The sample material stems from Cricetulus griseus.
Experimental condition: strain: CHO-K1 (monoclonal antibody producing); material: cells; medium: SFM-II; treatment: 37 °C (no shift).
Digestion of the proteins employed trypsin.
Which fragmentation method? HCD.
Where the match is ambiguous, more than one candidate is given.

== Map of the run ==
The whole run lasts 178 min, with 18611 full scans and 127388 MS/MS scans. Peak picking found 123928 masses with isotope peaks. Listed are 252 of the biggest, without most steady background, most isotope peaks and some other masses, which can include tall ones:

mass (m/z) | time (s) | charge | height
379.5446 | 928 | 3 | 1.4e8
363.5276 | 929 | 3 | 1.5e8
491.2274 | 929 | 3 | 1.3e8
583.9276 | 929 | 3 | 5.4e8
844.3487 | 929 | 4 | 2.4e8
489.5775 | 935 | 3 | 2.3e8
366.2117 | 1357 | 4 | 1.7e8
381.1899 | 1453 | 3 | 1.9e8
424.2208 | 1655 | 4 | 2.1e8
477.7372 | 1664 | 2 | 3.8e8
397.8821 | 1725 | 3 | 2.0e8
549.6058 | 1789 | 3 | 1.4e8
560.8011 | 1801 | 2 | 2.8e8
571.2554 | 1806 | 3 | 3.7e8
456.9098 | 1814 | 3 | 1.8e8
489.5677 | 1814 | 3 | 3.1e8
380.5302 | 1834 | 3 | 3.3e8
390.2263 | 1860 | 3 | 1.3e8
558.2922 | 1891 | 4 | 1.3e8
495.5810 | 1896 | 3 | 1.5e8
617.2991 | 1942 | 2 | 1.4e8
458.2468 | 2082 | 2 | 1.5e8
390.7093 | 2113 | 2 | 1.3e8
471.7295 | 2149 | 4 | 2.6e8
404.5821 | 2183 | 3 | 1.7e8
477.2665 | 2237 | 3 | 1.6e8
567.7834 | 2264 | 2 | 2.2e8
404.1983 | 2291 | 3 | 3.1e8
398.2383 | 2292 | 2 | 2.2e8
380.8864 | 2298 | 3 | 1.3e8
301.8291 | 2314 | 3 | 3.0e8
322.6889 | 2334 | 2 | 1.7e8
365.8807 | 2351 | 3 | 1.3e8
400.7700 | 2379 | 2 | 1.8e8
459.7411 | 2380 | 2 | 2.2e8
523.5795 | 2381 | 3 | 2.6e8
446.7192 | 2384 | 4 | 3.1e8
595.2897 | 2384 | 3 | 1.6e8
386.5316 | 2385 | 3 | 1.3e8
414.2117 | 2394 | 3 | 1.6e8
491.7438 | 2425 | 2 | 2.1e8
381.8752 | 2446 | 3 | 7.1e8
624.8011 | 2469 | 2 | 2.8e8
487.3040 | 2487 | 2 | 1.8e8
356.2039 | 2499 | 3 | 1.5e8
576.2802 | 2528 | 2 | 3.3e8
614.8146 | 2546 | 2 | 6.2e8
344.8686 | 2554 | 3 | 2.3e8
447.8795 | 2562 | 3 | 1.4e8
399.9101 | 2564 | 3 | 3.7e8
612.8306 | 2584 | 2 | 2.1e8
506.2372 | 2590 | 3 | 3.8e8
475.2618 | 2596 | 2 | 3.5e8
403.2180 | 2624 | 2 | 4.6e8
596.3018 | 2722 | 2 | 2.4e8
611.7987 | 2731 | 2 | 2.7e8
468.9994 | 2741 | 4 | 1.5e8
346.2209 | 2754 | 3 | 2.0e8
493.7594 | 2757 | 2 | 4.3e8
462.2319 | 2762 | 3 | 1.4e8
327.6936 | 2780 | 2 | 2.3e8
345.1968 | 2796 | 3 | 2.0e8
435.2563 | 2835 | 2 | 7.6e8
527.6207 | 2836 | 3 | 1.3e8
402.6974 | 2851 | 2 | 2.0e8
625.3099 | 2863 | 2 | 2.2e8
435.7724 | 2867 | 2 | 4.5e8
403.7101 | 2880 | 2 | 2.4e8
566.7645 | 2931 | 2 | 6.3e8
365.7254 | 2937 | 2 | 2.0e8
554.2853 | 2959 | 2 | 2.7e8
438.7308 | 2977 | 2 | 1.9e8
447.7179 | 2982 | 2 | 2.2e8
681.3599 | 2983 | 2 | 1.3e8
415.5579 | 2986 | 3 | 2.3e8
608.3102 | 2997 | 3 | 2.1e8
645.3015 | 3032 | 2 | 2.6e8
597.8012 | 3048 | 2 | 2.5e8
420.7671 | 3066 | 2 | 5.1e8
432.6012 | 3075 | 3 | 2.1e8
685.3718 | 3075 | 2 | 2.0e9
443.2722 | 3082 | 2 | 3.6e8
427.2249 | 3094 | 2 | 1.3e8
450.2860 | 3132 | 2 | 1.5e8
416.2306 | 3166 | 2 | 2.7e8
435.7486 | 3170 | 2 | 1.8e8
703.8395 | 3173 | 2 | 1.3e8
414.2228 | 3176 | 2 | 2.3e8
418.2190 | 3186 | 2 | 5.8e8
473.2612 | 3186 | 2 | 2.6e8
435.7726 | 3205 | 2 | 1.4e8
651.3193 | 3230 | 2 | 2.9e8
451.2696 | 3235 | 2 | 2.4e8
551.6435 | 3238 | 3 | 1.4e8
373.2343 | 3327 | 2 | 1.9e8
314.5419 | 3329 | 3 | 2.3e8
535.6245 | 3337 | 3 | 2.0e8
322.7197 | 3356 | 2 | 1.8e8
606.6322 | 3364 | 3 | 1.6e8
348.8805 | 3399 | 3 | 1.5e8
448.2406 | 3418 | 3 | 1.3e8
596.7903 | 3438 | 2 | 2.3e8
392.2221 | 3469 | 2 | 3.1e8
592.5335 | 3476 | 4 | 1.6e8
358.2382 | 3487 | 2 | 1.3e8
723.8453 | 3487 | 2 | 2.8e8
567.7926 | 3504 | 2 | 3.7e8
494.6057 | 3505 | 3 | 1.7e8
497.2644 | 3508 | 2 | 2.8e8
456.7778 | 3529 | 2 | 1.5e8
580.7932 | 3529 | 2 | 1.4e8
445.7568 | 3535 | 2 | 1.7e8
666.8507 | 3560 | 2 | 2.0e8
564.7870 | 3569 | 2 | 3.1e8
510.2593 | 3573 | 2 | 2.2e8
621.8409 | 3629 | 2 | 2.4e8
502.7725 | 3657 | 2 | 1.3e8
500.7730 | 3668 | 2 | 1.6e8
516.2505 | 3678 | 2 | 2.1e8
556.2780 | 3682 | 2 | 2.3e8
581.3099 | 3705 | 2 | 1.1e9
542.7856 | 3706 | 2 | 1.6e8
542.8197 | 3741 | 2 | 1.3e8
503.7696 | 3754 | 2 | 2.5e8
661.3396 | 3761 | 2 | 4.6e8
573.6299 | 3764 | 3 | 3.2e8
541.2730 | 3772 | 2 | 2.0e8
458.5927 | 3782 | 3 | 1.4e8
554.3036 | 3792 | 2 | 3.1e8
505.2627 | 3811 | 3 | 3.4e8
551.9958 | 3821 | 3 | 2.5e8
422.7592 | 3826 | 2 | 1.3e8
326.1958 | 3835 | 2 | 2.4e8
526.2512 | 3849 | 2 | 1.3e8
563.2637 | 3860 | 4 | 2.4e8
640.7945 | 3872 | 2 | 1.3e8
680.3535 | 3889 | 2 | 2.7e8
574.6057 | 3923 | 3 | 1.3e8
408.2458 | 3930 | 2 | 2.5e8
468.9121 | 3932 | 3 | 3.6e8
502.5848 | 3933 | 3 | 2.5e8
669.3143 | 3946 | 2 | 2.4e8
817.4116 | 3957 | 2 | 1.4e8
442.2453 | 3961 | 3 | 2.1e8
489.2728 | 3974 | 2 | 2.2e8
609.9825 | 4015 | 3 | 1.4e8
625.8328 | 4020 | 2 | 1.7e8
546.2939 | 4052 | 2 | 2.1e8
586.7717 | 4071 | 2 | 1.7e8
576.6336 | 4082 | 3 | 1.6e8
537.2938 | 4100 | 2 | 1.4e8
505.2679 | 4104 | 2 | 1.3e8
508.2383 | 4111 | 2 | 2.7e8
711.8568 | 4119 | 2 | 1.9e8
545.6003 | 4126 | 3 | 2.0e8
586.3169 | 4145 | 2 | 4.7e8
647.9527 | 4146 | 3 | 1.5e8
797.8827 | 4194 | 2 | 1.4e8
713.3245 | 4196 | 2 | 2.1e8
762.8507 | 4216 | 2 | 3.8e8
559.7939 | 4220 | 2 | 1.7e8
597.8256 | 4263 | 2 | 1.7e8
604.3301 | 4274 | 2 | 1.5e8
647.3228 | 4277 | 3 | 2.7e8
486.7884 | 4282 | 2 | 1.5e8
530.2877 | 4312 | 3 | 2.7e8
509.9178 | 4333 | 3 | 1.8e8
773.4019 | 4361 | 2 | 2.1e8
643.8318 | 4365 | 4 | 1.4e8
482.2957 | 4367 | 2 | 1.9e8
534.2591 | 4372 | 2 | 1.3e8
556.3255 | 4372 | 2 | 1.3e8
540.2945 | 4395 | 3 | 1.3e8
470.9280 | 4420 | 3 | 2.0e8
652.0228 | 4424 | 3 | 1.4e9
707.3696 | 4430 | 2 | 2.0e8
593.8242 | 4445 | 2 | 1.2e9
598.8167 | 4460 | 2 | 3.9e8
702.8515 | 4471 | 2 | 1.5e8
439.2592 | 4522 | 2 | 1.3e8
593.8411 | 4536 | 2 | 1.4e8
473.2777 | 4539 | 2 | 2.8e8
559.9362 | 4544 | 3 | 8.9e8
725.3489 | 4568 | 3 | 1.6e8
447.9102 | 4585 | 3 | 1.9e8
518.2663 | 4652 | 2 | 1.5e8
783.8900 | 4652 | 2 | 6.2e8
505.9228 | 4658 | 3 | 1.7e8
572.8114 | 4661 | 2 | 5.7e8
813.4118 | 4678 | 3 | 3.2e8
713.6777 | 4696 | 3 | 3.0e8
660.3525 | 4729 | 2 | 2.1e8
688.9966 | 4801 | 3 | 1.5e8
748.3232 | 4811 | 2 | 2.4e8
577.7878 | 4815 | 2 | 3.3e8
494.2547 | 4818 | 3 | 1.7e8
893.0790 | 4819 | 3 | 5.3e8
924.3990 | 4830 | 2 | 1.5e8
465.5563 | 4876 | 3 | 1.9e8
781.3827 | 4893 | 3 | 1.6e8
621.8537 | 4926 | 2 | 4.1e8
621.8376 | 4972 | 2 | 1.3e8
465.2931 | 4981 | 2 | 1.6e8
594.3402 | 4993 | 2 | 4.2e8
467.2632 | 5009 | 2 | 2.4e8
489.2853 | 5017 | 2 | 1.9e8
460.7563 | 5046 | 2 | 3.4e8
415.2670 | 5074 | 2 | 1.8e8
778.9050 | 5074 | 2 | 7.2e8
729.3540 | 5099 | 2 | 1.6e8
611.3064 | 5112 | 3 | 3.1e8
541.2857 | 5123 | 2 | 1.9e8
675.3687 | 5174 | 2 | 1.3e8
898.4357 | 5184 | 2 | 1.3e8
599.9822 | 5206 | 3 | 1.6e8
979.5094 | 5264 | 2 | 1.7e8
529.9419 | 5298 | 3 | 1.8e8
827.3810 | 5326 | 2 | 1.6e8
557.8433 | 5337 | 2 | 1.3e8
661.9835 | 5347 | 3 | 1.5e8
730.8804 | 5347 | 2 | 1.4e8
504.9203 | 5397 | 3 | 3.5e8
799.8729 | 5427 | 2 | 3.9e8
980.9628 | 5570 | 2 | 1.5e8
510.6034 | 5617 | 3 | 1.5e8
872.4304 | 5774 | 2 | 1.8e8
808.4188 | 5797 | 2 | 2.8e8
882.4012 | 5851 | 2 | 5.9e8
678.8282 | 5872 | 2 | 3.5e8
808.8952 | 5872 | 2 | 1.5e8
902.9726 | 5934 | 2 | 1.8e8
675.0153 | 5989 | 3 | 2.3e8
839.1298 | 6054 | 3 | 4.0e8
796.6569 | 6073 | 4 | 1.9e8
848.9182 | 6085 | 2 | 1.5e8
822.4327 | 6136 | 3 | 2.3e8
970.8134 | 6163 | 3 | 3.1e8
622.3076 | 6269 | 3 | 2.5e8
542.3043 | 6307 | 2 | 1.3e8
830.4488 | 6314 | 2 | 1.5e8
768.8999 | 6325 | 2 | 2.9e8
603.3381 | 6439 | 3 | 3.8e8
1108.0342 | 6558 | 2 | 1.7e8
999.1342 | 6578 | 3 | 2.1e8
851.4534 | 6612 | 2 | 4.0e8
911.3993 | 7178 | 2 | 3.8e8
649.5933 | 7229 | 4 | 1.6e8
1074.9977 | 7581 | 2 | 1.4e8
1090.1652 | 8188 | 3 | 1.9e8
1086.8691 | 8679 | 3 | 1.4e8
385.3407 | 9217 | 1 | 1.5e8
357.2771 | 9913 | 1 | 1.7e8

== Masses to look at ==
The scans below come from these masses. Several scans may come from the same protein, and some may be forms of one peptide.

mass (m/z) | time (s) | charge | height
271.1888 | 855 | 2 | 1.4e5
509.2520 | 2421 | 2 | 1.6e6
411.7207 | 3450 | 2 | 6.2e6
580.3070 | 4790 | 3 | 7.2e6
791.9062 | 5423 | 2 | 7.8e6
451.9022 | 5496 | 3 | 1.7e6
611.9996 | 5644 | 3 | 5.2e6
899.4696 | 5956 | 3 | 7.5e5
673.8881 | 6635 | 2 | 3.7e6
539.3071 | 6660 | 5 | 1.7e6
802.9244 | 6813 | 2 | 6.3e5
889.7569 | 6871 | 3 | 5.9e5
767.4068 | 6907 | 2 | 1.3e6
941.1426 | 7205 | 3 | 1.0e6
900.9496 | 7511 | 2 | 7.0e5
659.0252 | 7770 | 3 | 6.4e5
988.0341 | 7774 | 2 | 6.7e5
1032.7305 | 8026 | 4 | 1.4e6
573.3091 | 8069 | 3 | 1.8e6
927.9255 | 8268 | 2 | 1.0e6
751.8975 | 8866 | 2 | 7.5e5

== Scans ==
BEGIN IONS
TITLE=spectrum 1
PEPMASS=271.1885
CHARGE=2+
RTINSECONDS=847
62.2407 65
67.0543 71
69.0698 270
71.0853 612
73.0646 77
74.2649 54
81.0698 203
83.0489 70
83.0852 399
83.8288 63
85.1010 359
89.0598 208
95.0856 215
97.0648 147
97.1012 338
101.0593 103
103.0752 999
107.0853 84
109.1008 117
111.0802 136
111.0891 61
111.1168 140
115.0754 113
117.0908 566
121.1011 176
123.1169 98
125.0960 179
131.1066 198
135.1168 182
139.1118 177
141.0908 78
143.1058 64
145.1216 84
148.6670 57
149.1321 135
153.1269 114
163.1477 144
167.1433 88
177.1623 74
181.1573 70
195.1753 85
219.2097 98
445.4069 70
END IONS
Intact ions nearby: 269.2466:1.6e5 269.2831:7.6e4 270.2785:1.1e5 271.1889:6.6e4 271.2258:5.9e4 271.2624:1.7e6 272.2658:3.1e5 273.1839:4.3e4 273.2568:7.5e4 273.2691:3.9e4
Suggested sequence: unassigned

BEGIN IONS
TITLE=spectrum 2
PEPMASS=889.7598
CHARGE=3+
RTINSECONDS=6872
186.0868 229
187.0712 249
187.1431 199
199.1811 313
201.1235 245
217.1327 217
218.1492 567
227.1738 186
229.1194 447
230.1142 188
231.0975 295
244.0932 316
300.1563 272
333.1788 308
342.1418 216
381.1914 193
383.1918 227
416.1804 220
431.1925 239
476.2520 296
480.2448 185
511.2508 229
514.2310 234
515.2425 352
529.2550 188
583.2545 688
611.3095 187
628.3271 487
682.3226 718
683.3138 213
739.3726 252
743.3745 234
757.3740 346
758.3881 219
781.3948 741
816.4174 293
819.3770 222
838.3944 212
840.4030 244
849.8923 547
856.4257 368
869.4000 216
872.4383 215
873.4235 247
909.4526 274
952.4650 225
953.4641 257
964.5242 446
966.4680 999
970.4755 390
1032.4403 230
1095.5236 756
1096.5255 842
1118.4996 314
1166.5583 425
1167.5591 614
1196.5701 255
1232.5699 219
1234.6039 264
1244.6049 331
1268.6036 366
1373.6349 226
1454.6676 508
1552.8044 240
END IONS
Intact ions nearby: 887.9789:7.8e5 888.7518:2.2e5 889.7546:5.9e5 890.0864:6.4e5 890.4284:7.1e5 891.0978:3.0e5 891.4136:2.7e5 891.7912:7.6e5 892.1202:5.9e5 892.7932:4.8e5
Suggested sequence: IDATQVEVNPFGETAEGQVVCFDAK
Probability: 99%
Next best: none found
Interpreted peaks:
186.09: internal GQ
187.07: internal DA
201.12: a2
218.15: y2
229.12: b2
230.11: internal TQ
231.10: internal ET
300.16: b3
333.18: y3
383.19: b4-H2O
416.18: internal DATQ
431.19: internal PFGE
480.24: y4
511.25: b5-H2O
529.26: b5
583.25: y5
611.31: b6-NH3
628.33: b6
682.32: y6
739.37: b7-H2O
757.37: b7
781.39: y7
840.40: y16-H2O^2+
856.43: b8
909.45: y8
952.47: b9-H2O
953.46: b9-NH3
966.47: y9
970.48: b9
1095.52: y10
1096.53: y10 13C
1166.56: y11
1167.56: y11 13C
1268.60: y24-H2O^2+

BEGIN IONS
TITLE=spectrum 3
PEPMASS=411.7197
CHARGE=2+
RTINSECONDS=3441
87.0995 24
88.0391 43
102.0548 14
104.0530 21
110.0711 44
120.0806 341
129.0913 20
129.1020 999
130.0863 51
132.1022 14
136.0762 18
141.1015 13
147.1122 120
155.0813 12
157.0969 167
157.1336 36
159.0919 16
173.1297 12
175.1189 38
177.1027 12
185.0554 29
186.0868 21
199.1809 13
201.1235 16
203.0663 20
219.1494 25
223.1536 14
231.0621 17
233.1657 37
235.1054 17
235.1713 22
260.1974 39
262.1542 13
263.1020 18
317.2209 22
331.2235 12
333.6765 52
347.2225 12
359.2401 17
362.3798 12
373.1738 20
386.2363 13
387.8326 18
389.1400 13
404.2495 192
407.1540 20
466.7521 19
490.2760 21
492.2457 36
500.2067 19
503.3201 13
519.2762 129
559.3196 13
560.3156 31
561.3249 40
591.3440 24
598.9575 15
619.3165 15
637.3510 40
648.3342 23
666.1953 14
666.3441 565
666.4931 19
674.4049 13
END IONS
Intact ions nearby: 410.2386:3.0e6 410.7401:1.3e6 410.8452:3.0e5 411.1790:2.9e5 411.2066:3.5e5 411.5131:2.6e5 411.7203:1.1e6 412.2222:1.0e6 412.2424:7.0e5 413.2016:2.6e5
Suggested sequence: GVFDSGLK
Probability: 99%
Next best: none found
Interpreted peaks:
88.04: imm. D
120.08: imm. F
129.10: a2
130.09: y1-NH3
147.11: y1
157.10: b2
185.06: internal DS-H2O
203.07: internal DS
235.11: internal FD-CO
260.20: y2
263.10: internal FD
317.22: y3
333.68: y6^2+
373.17: internal DSGL
386.24: y4-H2O
404.25: y4
407.15: internal FDSG
519.28: y5
648.33: y6-H2O
666.34: y6

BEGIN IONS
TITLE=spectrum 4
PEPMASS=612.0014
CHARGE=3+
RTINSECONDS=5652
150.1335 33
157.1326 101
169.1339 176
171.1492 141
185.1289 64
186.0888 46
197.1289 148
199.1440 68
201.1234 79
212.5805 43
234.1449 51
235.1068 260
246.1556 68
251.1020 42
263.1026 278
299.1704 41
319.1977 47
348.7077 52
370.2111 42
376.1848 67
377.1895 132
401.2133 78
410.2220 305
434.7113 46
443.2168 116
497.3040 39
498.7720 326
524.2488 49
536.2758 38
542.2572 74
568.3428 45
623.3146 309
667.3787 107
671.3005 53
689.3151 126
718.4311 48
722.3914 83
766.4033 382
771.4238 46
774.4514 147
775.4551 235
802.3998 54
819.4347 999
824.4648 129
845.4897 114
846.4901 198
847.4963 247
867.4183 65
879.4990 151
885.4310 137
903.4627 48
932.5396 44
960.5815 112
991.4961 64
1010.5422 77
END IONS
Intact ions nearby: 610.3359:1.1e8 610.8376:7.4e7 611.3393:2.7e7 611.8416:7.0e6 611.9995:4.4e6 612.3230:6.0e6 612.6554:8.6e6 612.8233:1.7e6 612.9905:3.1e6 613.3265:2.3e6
Suggested sequence: VVGQLAQQMIGYNLATK
Probability: 90%
Next best: none found
Interpreted peaks:
171.15: a2
199.14: b2
319.20: y3
497.30: b5
568.34: b6
766.40: y7
824.46: b8
879.50: y8
1010.54: y9

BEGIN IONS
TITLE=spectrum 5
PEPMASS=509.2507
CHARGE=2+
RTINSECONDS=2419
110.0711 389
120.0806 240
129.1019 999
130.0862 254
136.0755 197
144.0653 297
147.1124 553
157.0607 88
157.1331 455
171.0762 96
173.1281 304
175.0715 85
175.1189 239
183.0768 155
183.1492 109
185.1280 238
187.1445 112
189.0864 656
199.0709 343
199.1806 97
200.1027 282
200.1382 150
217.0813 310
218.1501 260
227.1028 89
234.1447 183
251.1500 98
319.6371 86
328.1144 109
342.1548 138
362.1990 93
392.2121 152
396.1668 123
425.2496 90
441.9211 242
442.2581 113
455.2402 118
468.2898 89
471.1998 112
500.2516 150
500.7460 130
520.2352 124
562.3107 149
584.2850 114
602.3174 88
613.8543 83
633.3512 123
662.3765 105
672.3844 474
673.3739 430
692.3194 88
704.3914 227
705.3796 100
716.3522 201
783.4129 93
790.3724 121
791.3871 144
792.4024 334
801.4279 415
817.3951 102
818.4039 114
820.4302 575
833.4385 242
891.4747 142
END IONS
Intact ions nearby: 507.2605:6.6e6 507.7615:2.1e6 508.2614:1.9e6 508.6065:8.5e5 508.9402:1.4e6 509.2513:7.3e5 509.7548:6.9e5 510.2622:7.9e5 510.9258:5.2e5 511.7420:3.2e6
Suggested sequence: DTEGFHIAK
Probability: 99%
Next best: none found
Interpreted peaks:
110.07: imm. H
120.08: imm. F
129.10: y1-H2O
130.09: y1-NH3
147.11: y1
189.09: a2
199.07: b2-H2O
200.14: y2-H2O
217.08: b2
218.15: y2
328.11: b3-H2O
342.15: internal GFH
392.21: y7-H2O^2+
455.24: internal GFHI
468.29: y4
471.20: internal EGFH
500.25: p-H2O^2+
500.75: p-NH3^2+
672.38: y6
783.41: y7-H2O
801.43: y7

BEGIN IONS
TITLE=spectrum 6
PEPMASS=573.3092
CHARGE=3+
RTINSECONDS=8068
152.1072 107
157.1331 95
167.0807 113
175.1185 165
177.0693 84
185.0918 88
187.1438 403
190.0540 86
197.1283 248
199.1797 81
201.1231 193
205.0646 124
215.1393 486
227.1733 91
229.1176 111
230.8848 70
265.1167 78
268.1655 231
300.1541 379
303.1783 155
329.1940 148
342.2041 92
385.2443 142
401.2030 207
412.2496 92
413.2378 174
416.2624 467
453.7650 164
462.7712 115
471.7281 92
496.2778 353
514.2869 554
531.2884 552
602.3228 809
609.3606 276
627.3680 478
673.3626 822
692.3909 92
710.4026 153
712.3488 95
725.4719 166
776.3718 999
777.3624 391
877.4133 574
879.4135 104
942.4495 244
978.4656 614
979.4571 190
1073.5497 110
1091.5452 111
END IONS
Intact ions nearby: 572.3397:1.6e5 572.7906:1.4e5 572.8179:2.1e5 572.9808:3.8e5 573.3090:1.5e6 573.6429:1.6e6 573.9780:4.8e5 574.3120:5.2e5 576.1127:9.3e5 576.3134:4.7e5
Suggested sequence: LTAIDILTTCAADIQR
Probability: 98%
Next best: none found
Interpreted peaks:
175.12: y1
177.07: internal TC-CO
187.14: a2
197.13: b2-H2O
199.18: internal IL-CO
201.12: internal ID-CO
205.06: internal TC
215.14: b2
227.17: internal IL
229.12: internal ID
268.17: b3-H2O
300.15: internal AID
303.18: y2
342.20: internal IDI
401.20: internal TAID
413.24: internal AIDI
416.26: y3
496.28: b5-H2O
514.29: b5
531.29: y4
602.32: y5
609.36: b6-H2O
627.37: b6
673.36: y6
776.37: y7
877.41: y8
978.47: y9
1073.55: y10-H2O
1091.55: y10

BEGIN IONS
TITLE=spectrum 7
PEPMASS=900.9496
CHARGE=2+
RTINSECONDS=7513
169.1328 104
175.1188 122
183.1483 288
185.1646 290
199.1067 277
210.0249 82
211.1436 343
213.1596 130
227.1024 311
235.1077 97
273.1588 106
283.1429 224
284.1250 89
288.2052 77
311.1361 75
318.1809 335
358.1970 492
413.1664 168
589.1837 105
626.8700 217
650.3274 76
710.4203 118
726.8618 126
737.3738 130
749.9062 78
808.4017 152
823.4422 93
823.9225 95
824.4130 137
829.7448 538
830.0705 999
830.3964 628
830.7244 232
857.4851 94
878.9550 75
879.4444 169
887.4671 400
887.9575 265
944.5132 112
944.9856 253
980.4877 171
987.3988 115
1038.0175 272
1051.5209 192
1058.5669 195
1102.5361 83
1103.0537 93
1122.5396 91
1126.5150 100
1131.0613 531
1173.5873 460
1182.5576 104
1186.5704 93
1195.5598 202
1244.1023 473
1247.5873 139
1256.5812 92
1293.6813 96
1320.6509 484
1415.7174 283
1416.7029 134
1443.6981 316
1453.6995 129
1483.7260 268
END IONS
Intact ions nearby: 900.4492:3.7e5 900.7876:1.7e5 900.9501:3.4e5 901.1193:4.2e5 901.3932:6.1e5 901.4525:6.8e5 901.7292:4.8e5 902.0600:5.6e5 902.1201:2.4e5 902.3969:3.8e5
Suggested sequence: GLFYFDNSFRPVPLE
Probability: 99%
Next best: none found
Interpreted peaks:
318.18: b3
358.20: y3
710.42: y6
857.49: y7
944.51: y8
1058.57: y9
1173.59: y10
1247.59: b10
1320.65: y11
1415.72: a12
1443.70: b12
1483.73: y12

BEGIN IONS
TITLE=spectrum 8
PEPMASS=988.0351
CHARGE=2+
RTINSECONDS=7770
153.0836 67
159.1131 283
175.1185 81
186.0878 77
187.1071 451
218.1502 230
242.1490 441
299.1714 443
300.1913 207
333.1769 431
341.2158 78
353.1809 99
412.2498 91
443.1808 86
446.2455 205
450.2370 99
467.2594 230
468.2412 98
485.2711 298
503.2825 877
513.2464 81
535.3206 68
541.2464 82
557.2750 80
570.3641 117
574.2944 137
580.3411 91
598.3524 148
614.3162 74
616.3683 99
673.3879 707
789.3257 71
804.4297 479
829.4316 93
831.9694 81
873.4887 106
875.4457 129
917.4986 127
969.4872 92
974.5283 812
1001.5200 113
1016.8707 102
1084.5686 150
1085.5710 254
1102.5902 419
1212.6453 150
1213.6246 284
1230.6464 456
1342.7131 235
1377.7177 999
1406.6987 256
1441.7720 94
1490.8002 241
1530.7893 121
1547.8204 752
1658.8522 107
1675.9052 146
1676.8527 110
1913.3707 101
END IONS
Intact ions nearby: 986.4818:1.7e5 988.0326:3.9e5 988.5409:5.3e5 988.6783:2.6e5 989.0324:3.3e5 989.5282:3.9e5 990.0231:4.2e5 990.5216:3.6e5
Suggested sequence: SVIQGLFQQGLMGIGIDAK
Probability: 99%
Next best: none found
Interpreted peaks:
159.11: a2
186.09: internal QG
187.11: b2
218.15: y2
242.15: internal IQ
299.17: internal IQG
300.19: b3
333.18: y3
341.22: internal VIQ
467.26: b5-H2O
468.24: b5-NH3
485.27: b5
503.28: y5
570.36: a6
580.34: b6-H2O
598.35: b6
616.37: y6
673.39: y7
804.43: y8
829.43: y16-H2O^2+
873.49: b8
974.53: y10
1084.57: y11-H2O
1085.57: y11-NH3
1102.59: y11
1212.65: y12-H2O
1213.62: y12-NH3
1230.65: y12
1377.72: y13
1490.80: y14
1530.79: y15-NH3
1547.82: y15
1658.85: y16-NH3

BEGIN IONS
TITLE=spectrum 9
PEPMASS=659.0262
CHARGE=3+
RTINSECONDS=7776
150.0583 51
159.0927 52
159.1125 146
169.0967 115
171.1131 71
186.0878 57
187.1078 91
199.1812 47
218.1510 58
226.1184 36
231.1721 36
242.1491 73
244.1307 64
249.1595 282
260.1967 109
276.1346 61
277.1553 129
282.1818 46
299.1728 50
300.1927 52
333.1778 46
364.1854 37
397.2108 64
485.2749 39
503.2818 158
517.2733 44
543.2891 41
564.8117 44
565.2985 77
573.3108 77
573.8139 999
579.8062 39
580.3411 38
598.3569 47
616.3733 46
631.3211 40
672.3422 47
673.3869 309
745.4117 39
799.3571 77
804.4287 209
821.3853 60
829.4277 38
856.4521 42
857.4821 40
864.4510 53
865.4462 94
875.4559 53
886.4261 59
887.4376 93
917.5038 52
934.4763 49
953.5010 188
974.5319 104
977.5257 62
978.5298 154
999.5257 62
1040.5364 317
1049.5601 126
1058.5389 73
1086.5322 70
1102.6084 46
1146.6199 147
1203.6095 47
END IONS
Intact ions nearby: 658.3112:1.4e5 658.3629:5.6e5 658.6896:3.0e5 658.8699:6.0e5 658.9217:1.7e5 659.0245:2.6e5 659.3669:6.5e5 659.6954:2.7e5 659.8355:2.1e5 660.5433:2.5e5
The same neutral mass as scan 8, at another charge and at about the same time. The peaks in common include that scan's y2, y3, y5, y6, y7, y8, y10 and y11.
Suggested sequence: SVIQGLFQQGLMGIGIDAK
Probability: 99%
Next best: none found
Interpreted peaks:
159.11: a2
169.10: b2-H2O
187.11: b2
218.15: y2
282.18: b3-H2O
299.17: internal IQG
300.19: b3
333.18: y3
485.27: b5
503.28: y5
543.29: y11-NH3^2+
580.34: b6-H2O
598.36: b6
616.37: y6
673.39: y7
745.41: b7
804.43: y8
829.43: y16-H2O^2+
856.45: b8-NH3
917.50: y9
974.53: y10
1040.54: b10-H2O
1102.61: y11

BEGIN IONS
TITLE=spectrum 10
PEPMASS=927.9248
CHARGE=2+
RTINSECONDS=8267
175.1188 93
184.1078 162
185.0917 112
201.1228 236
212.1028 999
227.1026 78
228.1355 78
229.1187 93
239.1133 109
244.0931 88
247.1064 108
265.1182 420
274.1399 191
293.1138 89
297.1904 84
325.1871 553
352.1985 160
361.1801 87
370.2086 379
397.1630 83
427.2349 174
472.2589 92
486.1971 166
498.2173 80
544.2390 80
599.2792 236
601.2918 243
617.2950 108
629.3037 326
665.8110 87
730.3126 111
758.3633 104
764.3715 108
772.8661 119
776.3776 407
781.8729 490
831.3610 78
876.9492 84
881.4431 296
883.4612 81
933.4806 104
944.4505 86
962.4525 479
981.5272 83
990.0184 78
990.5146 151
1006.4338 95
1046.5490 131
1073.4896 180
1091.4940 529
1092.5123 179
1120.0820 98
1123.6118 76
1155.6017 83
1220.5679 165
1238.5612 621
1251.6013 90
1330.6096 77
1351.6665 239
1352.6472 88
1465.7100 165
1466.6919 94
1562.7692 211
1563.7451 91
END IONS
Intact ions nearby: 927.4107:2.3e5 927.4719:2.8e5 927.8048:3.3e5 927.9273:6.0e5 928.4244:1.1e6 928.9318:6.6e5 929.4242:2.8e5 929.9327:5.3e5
Suggested sequence: not identified

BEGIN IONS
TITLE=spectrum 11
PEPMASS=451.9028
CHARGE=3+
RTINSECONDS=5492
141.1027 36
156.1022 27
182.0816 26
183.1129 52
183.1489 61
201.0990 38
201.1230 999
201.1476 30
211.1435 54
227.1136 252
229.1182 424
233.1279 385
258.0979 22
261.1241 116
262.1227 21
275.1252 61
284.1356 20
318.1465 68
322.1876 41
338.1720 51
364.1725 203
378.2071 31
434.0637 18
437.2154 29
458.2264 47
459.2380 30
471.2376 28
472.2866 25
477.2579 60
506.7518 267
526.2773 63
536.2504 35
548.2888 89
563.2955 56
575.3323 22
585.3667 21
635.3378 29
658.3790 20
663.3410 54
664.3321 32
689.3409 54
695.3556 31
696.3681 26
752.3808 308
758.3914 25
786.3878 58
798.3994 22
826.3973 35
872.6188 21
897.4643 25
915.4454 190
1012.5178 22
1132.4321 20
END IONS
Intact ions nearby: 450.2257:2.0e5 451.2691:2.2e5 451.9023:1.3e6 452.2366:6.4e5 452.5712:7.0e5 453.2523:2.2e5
Suggested sequence: DLLPYGFAIHHA
Probability: 99%
Next best: none found
Interpreted peaks:
183.15: internal LP-CO
201.12: a2
211.14: internal LP
227.11: y2
229.12: b2
233.13: internal PY-CO
261.12: internal PY
275.13: internal HH
318.15: internal PYG
322.19: internal AIH
338.17: y9^3+
364.17: y3
458.23: y8^2+
477.26: y4
506.75: y9^2+
536.25: internal PYGFA
548.29: y5
563.30: y10^2+
695.36: y6
752.38: y7
915.45: y8

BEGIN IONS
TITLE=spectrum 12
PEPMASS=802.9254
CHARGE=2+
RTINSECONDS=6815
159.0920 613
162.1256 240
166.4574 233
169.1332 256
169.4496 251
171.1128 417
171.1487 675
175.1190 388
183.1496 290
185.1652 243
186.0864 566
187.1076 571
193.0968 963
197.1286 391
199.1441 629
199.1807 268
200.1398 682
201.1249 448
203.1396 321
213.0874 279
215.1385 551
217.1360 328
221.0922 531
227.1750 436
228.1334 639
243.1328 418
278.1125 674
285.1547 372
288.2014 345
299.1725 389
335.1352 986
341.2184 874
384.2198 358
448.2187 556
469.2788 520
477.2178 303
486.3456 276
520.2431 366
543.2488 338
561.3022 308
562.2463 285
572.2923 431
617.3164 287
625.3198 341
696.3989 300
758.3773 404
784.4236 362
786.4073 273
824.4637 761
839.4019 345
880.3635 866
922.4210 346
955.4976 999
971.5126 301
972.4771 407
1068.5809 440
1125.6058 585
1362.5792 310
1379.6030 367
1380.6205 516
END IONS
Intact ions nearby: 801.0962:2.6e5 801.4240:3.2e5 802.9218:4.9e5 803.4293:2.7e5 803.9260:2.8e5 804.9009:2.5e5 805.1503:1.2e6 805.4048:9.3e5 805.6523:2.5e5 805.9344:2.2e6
Suggested sequence: VVGQLAQQMIGYNLA
Probability: 99%
Next best: none found
Interpreted peaks:
171.15: a2
199.14: b2
203.14: y2
299.17: y3-H2O
384.22: b4
520.24: y5-NH3
696.40: b7
824.46: b8
955.50: b9
1068.58: b10
1125.61: b11

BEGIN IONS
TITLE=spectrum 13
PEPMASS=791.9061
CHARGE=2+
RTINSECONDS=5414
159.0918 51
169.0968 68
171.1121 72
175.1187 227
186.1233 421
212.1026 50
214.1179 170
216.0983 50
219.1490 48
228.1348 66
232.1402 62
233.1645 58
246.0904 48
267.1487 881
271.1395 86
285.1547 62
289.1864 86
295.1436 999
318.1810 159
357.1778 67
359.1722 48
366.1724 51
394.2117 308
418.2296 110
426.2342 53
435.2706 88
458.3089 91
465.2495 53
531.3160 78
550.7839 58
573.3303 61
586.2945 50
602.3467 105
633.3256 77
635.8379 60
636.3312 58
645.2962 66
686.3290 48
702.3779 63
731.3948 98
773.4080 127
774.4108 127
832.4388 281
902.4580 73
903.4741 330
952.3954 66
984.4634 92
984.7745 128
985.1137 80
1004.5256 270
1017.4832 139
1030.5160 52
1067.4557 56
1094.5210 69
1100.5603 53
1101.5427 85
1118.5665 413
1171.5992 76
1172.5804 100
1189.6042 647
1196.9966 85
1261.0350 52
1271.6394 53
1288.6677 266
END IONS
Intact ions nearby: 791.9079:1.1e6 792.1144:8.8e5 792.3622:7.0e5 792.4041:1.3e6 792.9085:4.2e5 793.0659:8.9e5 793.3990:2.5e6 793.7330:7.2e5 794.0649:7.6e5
Suggested sequence: FFVANTATEALEAAK
Probability: 99%
Next best: none found
Interpreted peaks:
171.11: internal VA
216.10: internal NT
267.15: a2
285.15: internal VAN
289.19: y3
295.14: b2
318.18: internal FVA
394.21: b3
418.23: y4
465.25: b4
531.32: y5
550.78: y11-H2O^2+
586.29: y12-H2O^2+
602.35: y6
635.84: y13-H2O^2+
636.33: y13-NH3^2+
731.39: y7
832.44: y8
903.47: y9
1004.53: y10
1100.56: y11-H2O
1101.54: y11-NH3
1118.57: y11
1171.60: y12-H2O
1172.58: y12-NH3
1189.60: y12
1271.64: y13-NH3
1288.67: y13

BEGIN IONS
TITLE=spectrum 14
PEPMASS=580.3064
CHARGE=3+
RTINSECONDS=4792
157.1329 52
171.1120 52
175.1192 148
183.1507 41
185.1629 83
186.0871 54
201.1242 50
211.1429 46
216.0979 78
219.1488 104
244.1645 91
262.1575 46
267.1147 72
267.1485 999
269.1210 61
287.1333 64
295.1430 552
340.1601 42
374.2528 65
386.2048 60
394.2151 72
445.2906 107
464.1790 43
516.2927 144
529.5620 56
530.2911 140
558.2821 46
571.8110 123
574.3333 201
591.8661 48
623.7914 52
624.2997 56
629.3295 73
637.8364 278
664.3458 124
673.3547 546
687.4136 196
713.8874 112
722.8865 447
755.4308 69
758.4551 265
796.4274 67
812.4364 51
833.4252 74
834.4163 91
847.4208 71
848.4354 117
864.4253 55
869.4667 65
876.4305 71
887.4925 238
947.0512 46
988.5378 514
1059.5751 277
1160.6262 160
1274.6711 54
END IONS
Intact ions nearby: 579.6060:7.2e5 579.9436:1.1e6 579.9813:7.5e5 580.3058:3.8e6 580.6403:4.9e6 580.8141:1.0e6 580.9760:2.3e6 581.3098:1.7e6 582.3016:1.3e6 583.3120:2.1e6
Relative to scan 13, the neutral mass is about 156.10 Da heavier. The peaks in common include that scan's b2 and b3. Moved by the same mass: scan 13's y3 to 445.29 (y4 here), y4 to 574.33 (y5 here), y5 to 687.41 (y6 here), y6 to 758.46 (y7 here), y7 to 887.49 (y8 here).
Suggested sequence: FFVANTATEALEAAKR
Probability: 99%
Next best: none found
Interpreted peaks:
171.11: internal VA
175.12: y1
186.09: internal AN
216.10: internal NT
267.15: a2
287.13: internal ANT
295.14: b2
374.25: y3
386.20: internal VANT
394.22: b3
445.29: y4
530.29: y10^2+
571.81: y11-H2O^2+
574.33: y5
629.33: y12-NH3^2+
637.84: y12^2+
664.35: y13-H2O^2+
673.35: y13^2+
687.41: y6
713.89: y14-H2O^2+
722.89: y14^2+
758.46: y7
796.43: y15^2+
834.42: b8-H2O
869.47: y8-H2O
887.49: y8
988.54: y9
1059.58: y10
1160.63: y11
1274.67: y12

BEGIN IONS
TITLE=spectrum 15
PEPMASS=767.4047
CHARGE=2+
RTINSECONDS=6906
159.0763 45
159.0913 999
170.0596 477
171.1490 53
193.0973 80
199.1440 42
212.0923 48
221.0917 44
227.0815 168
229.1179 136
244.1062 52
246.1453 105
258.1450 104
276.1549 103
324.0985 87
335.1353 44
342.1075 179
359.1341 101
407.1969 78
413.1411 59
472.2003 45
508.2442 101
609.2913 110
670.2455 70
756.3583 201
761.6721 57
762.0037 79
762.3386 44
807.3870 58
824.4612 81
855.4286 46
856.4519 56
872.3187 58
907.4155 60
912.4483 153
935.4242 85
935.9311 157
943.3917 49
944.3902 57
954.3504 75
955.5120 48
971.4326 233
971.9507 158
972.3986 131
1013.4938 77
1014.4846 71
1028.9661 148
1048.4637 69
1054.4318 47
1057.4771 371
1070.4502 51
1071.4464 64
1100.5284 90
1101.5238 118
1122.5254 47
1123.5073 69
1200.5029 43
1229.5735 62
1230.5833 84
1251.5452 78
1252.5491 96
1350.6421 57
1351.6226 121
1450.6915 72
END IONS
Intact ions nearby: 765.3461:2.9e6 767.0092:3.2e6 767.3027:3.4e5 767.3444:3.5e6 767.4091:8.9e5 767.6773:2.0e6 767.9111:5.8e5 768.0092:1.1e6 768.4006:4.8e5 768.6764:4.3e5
Compared with scan 12, the neutral mass is about 71.04 Da lighter. Recurring here: scan 12's b2, b8 and b9.
Suggested sequence: VVGQLAQQMIGYNL
Probability: 70%
Next best: none found
Interpreted peaks:
171.15: a2
199.14: b2
229.12: y2-NH3
246.15: y2
824.46: b8
955.51: b9

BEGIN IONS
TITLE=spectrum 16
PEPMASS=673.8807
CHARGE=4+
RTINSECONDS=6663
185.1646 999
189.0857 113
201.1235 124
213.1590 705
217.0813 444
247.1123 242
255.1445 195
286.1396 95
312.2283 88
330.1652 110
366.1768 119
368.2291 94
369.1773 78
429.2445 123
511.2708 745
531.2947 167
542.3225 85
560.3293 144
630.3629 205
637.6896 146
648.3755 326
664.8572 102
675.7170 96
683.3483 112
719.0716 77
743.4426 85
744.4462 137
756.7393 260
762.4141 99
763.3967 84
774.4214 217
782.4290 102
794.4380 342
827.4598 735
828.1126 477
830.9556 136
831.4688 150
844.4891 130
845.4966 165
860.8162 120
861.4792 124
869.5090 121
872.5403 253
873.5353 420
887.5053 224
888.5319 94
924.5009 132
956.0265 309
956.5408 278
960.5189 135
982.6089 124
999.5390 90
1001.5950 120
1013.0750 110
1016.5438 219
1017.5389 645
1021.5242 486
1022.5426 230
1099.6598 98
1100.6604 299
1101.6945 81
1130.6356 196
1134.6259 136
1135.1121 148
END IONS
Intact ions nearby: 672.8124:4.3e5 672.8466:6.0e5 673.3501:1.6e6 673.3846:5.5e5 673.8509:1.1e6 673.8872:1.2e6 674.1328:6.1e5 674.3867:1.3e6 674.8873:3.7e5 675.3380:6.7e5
Suggested sequence: LVVLDEIHLLHDDRGPVLEALVAR
Probability: 90%
Next best: none found
Interpreted peaks:
185.16: a2
213.16: b2
312.23: b3
366.18: internal LHD
637.69: y17^3+
648.38: y12^2+
756.74: y20^3+
774.42: y14^2+
794.44: y21^3+
827.46: y22^3+
830.96: y15^2+
887.51: y16^2+
956.03: y17^2+
1134.63: y20^2+
Probably co-isolated: TDIGDTIVYLVH [z=2] - b2 217.08, y2 255.14, b3 330.17, y3 368.23, y4 531.29, y5 630.36, y6 743.44, y7 844.49, y9 1016.54

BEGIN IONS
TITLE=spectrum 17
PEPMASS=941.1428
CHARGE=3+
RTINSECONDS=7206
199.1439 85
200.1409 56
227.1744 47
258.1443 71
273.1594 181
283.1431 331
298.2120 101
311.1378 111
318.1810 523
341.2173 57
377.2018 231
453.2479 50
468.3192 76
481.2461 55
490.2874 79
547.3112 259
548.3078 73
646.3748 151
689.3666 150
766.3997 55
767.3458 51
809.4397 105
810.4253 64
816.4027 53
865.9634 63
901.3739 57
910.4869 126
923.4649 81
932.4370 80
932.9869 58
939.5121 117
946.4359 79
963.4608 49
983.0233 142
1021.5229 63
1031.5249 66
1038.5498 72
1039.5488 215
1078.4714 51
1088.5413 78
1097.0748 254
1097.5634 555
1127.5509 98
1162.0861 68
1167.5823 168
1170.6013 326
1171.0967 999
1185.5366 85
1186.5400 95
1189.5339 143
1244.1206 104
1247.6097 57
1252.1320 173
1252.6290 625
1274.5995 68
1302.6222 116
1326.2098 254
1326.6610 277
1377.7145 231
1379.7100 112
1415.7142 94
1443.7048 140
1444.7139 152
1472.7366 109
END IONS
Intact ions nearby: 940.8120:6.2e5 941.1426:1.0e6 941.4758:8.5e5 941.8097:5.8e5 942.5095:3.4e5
Suggested sequence: GLFYFDNSFRPVPLEQTYVGITEK as its M+1 isotope
Probability: 90%
Next best: none found
Interpreted peaks:
258.14: y2-H2O
318.18: b3
377.20: y3
453.25: a4
481.25: b4
490.29: y4
547.31: y5
646.37: y6
689.37: y12^2+
809.44: y7
910.49: y8
1021.52: y9-NH3
1038.55: y9
1039.55: y18^2+
1088.54: y19-NH3^2+
1097.07: y19^2+
1162.09: y20-NH3^2+
1167.58: y10
1170.60: y20^2+
1171.10: y20^2+ 13C
1252.13: y21^2+
1252.63: y21^2+ 13C
1377.71: y12
1415.71: a12
1443.70: b12
1444.71: b12 13C

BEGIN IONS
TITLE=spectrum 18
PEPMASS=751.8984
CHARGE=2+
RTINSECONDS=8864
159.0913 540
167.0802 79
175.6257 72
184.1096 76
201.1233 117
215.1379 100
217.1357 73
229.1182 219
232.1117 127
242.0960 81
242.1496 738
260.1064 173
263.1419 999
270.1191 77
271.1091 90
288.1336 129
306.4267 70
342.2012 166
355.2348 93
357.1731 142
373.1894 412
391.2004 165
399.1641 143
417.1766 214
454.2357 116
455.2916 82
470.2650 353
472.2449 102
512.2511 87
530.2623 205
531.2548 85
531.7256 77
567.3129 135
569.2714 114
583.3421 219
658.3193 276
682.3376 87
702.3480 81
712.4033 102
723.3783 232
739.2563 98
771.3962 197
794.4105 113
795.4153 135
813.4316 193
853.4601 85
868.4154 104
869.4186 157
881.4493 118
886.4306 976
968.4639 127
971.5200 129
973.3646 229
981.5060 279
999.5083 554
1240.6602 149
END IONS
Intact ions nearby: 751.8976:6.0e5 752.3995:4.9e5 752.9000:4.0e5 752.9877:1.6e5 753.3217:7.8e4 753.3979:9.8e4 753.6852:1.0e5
Suggested sequence: WTELGALDILQML
Probability: 99%
Next best: none found
Interpreted peaks:
159.09: imm. W
201.12: internal LD-CO
229.12: internal LD
232.11: internal QM-CO
242.15: internal LQ
260.11: internal QM
263.14: y2
288.13: b2
342.20: internal LDI
355.23: internal ILQ
373.19: y3-H2O
391.20: y3
399.16: b3-H2O
417.18: b3
512.25: b4-H2O
530.26: b4
569.27: b5-H2O
658.32: b6
771.40: b7
868.42: b8-H2O
886.43: b8
971.52: a9
981.51: b9-H2O
999.51: b9
1240.66: b11

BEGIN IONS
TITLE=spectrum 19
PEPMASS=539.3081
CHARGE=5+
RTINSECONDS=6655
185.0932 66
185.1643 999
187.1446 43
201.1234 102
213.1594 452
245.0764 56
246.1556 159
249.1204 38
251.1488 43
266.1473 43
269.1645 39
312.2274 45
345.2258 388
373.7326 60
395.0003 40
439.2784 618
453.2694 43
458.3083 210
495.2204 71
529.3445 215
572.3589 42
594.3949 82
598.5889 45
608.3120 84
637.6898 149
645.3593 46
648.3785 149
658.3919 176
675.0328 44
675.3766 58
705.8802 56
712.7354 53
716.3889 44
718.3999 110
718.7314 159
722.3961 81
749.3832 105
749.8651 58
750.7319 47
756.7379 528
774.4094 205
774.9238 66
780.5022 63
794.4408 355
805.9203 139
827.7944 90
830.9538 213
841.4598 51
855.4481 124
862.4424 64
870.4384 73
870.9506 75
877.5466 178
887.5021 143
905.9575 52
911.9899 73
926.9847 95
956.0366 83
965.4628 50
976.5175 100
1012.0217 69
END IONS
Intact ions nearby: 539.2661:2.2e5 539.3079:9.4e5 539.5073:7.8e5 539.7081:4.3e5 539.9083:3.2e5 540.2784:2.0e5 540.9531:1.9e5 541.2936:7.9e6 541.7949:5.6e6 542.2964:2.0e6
The same neutral mass as scan 16, in a different charge state and at about the same time. The peaks in common include scan 16's y12^2+, y14^2+, y15^2+, y16^2+, y17^2+, y17^3+, y20^3+ and y21^3+.
Suggested sequence: LVVLDEIHLLHDDRGPVLEALVAR
Probability: 99%
Next best: none found
Interpreted peaks:
185.16: a2
213.16: b2
245.08: internal DE
246.16: y2
251.15: internal IH
312.23: b3
345.23: y3
458.31: y4
495.22: internal DEIH
529.34: y5
637.69: y17^3+
648.38: y12^2+
658.39: y6
675.38: y18^3+
705.88: y13^2+
718.40: y19^3+
718.73: y19^3+ 13C
756.74: y20^3+
774.41: y14^2+
794.44: y21^3+
830.95: y15^2+
887.50: y16^2+
911.99: b16^2+
956.04: y17^2+

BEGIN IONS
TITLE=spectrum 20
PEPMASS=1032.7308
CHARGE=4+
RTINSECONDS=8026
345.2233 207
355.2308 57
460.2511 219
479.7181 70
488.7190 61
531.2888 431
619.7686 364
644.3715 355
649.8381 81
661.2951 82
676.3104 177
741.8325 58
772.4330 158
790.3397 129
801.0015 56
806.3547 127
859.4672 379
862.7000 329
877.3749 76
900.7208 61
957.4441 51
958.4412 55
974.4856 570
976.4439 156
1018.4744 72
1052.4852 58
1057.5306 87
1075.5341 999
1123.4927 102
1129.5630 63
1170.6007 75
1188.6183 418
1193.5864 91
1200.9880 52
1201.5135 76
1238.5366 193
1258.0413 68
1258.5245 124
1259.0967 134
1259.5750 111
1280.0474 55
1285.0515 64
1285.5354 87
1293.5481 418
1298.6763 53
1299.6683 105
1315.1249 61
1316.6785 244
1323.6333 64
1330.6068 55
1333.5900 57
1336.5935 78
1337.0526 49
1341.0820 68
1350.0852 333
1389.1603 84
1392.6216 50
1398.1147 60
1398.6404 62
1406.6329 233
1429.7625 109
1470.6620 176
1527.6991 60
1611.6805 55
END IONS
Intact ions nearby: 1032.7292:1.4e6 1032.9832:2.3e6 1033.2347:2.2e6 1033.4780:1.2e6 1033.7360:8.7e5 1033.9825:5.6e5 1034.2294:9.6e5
Suggested sequence: C[Carbamidomethyl]TDKGVESVFDIMEMEDEERNALLQLTDSQIADVAR
Probability: 99%
Next best: none found
Interpreted peaks:
345.22: y3
355.23: internal LLQ
460.25: y4
479.72: b9-H2O^2+
488.72: b9^2+
531.29: y5
619.77: b11^2+
644.37: y6
649.84: y12-H2O^2+
661.30: b6
676.31: b12^2+
741.83: b13^2+
772.43: y7
790.34: b7
801.00: b20^3+
806.35: b14^2+
859.47: y8
862.70: b22^3+
877.37: b8
958.44: b9-H2O
974.49: y9
976.44: b9
1018.47: b26^3+
1057.53: y10-H2O
1075.53: y10
1123.49: b10
1170.60: y11-H2O
1188.62: y11
1193.59: y21^2+
1200.99: b20^2+
1238.54: b11
1258.04: b21^2+
1259.10: y22^2+
1285.05: b22-NH3^2+
1293.55: b22^2+
1298.68: y12-H2O
1299.67: y12-NH3
1315.12: y23-NH3^2+
1316.68: y12
1323.63: y23^2+
1333.59: b12-H2O
1341.08: b23-H2O^2+
1350.09: b23^2+
1389.16: y24^2+
1398.11: b24-NH3^2+
1406.63: b24^2+
1429.76: y13
1470.66: b25^2+
1611.68: b14

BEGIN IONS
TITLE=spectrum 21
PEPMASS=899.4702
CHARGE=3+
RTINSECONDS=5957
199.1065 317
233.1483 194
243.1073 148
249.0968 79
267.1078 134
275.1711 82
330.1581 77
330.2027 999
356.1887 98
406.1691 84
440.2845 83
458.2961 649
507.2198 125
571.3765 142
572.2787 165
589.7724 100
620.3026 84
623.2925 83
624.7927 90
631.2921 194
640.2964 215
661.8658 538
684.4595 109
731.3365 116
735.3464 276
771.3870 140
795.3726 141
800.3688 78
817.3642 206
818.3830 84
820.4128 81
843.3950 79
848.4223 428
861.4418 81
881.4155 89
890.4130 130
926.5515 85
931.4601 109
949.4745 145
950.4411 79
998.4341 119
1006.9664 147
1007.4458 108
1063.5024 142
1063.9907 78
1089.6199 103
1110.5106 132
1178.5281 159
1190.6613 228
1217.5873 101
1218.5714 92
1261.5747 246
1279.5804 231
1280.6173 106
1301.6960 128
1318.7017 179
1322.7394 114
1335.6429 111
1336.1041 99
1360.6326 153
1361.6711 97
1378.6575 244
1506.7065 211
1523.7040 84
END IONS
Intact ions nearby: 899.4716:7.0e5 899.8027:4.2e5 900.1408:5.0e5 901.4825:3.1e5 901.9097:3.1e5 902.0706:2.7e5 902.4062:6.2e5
Suggested sequence: IASHYYITNDTVQTYNQLLKPTL
Probability: 99%
Next best: none found
Interpreted peaks:
199.11: internal PT
233.15: y2
243.11: internal NQ
330.20: y3
356.19: internal NQL
406.17: internal YNQ
440.28: y4-H2O
458.30: y4
571.38: y5
572.28: b5
589.77: b10^2+
631.29: b11-H2O^2+
640.30: b11^2+
684.46: y6
735.35: b6
795.37: b14-H2O^2+
848.42: b7
926.55: y8
931.46: b8-H2O
949.47: b8
998.43: b17-NH3^2+
1006.97: b17^2+
1063.50: b9
1089.62: y9
1178.53: b10
1190.66: y10
1261.57: b11-H2O
1279.58: b11
1301.70: y11-NH3
1318.70: y11
1360.63: b12-H2O
1378.66: b12
1506.71: b13

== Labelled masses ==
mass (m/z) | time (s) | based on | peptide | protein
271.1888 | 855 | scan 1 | not assigned | -
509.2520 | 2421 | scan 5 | DTEGFHIAK | Acadsb
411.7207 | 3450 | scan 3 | GVFDSGLK | SUCLG2
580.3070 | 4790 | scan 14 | FFVANTATEALEAAKR | SUCLG2
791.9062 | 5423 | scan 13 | FFVANTATEALEAAK | SUCLG2
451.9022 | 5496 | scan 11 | DLLPYGFAIHHA | Snrnp200
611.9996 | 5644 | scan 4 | VVGQLAQQMIGYNLATK | SUCLG2
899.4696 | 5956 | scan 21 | IASHYYITNDTVQTYNQLLKPTL | Snrnp200
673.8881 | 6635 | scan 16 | LVVLDEIHLLHDDRGPVLEALVAR | Snrnp200
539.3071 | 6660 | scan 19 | LVVLDEIHLLHDDRGPVLEALVAR | Snrnp200
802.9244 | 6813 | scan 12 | VVGQLAQQMIGYNLA | SUCLG2
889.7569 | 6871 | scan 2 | IDATQVEVNPFGETAEGQVVCFDAK | SUCLG2
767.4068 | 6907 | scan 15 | VVGQLAQQMIGYNL (uncertain) | SUCLG2, if the peptide is right
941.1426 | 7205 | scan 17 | GLFYFDNSFRPVPLEQTYVGITEK as its M+1 isotope | Snrnp200
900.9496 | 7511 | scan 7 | GLFYFDNSFRPVPLE | Snrnp200
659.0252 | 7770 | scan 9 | SVIQGLFQQGLMGIGIDAK | Acadsb
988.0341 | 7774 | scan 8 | SVIQGLFQQGLMGIGIDAK | Acadsb
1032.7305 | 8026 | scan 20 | C[Carbamidomethyl]TDKGVESVFDIMEMEDEERNALLQLTDSQIADVAR | Snrnp200
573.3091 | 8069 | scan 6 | LTAIDILTTCAADIQR | Snrnp200
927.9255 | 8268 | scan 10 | not assigned | -
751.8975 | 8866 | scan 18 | WTELGALDILQML | Snrnp200

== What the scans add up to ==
- Scans 2, 3, 4, 12, 13 and 14: 6 peptides of Succinate--CoA ligase [GDP-forming] subunit beta, mitochondrial (SUCLG2, A0A061I209). These scans cover residues 106-121, 141-148, 159-175 and 282-306 of its 479 residues. Scan 15 may belong here too.
- Scans 5, 8 and 9: 2 peptides of Short/branched chain specific acyl-CoA dehydrogenase, mitochondrial (Acadsb, A0A061IBC7). These scans cover residues 92-110 and 240-248 of its 432 residues.
- Scans 6, 7, 11, 16, 17, 18, 19, 20 and 21: 8 peptides of U5 small nuclear ribonucleoprotein 200 kDa helicase (Snrnp200, A0A8C2MWE0). These scans cover residues 611-634, 672-695, 776-787, 841-853, 987-1009, 1571-1586 and 1974-2009 of its 2136 residues.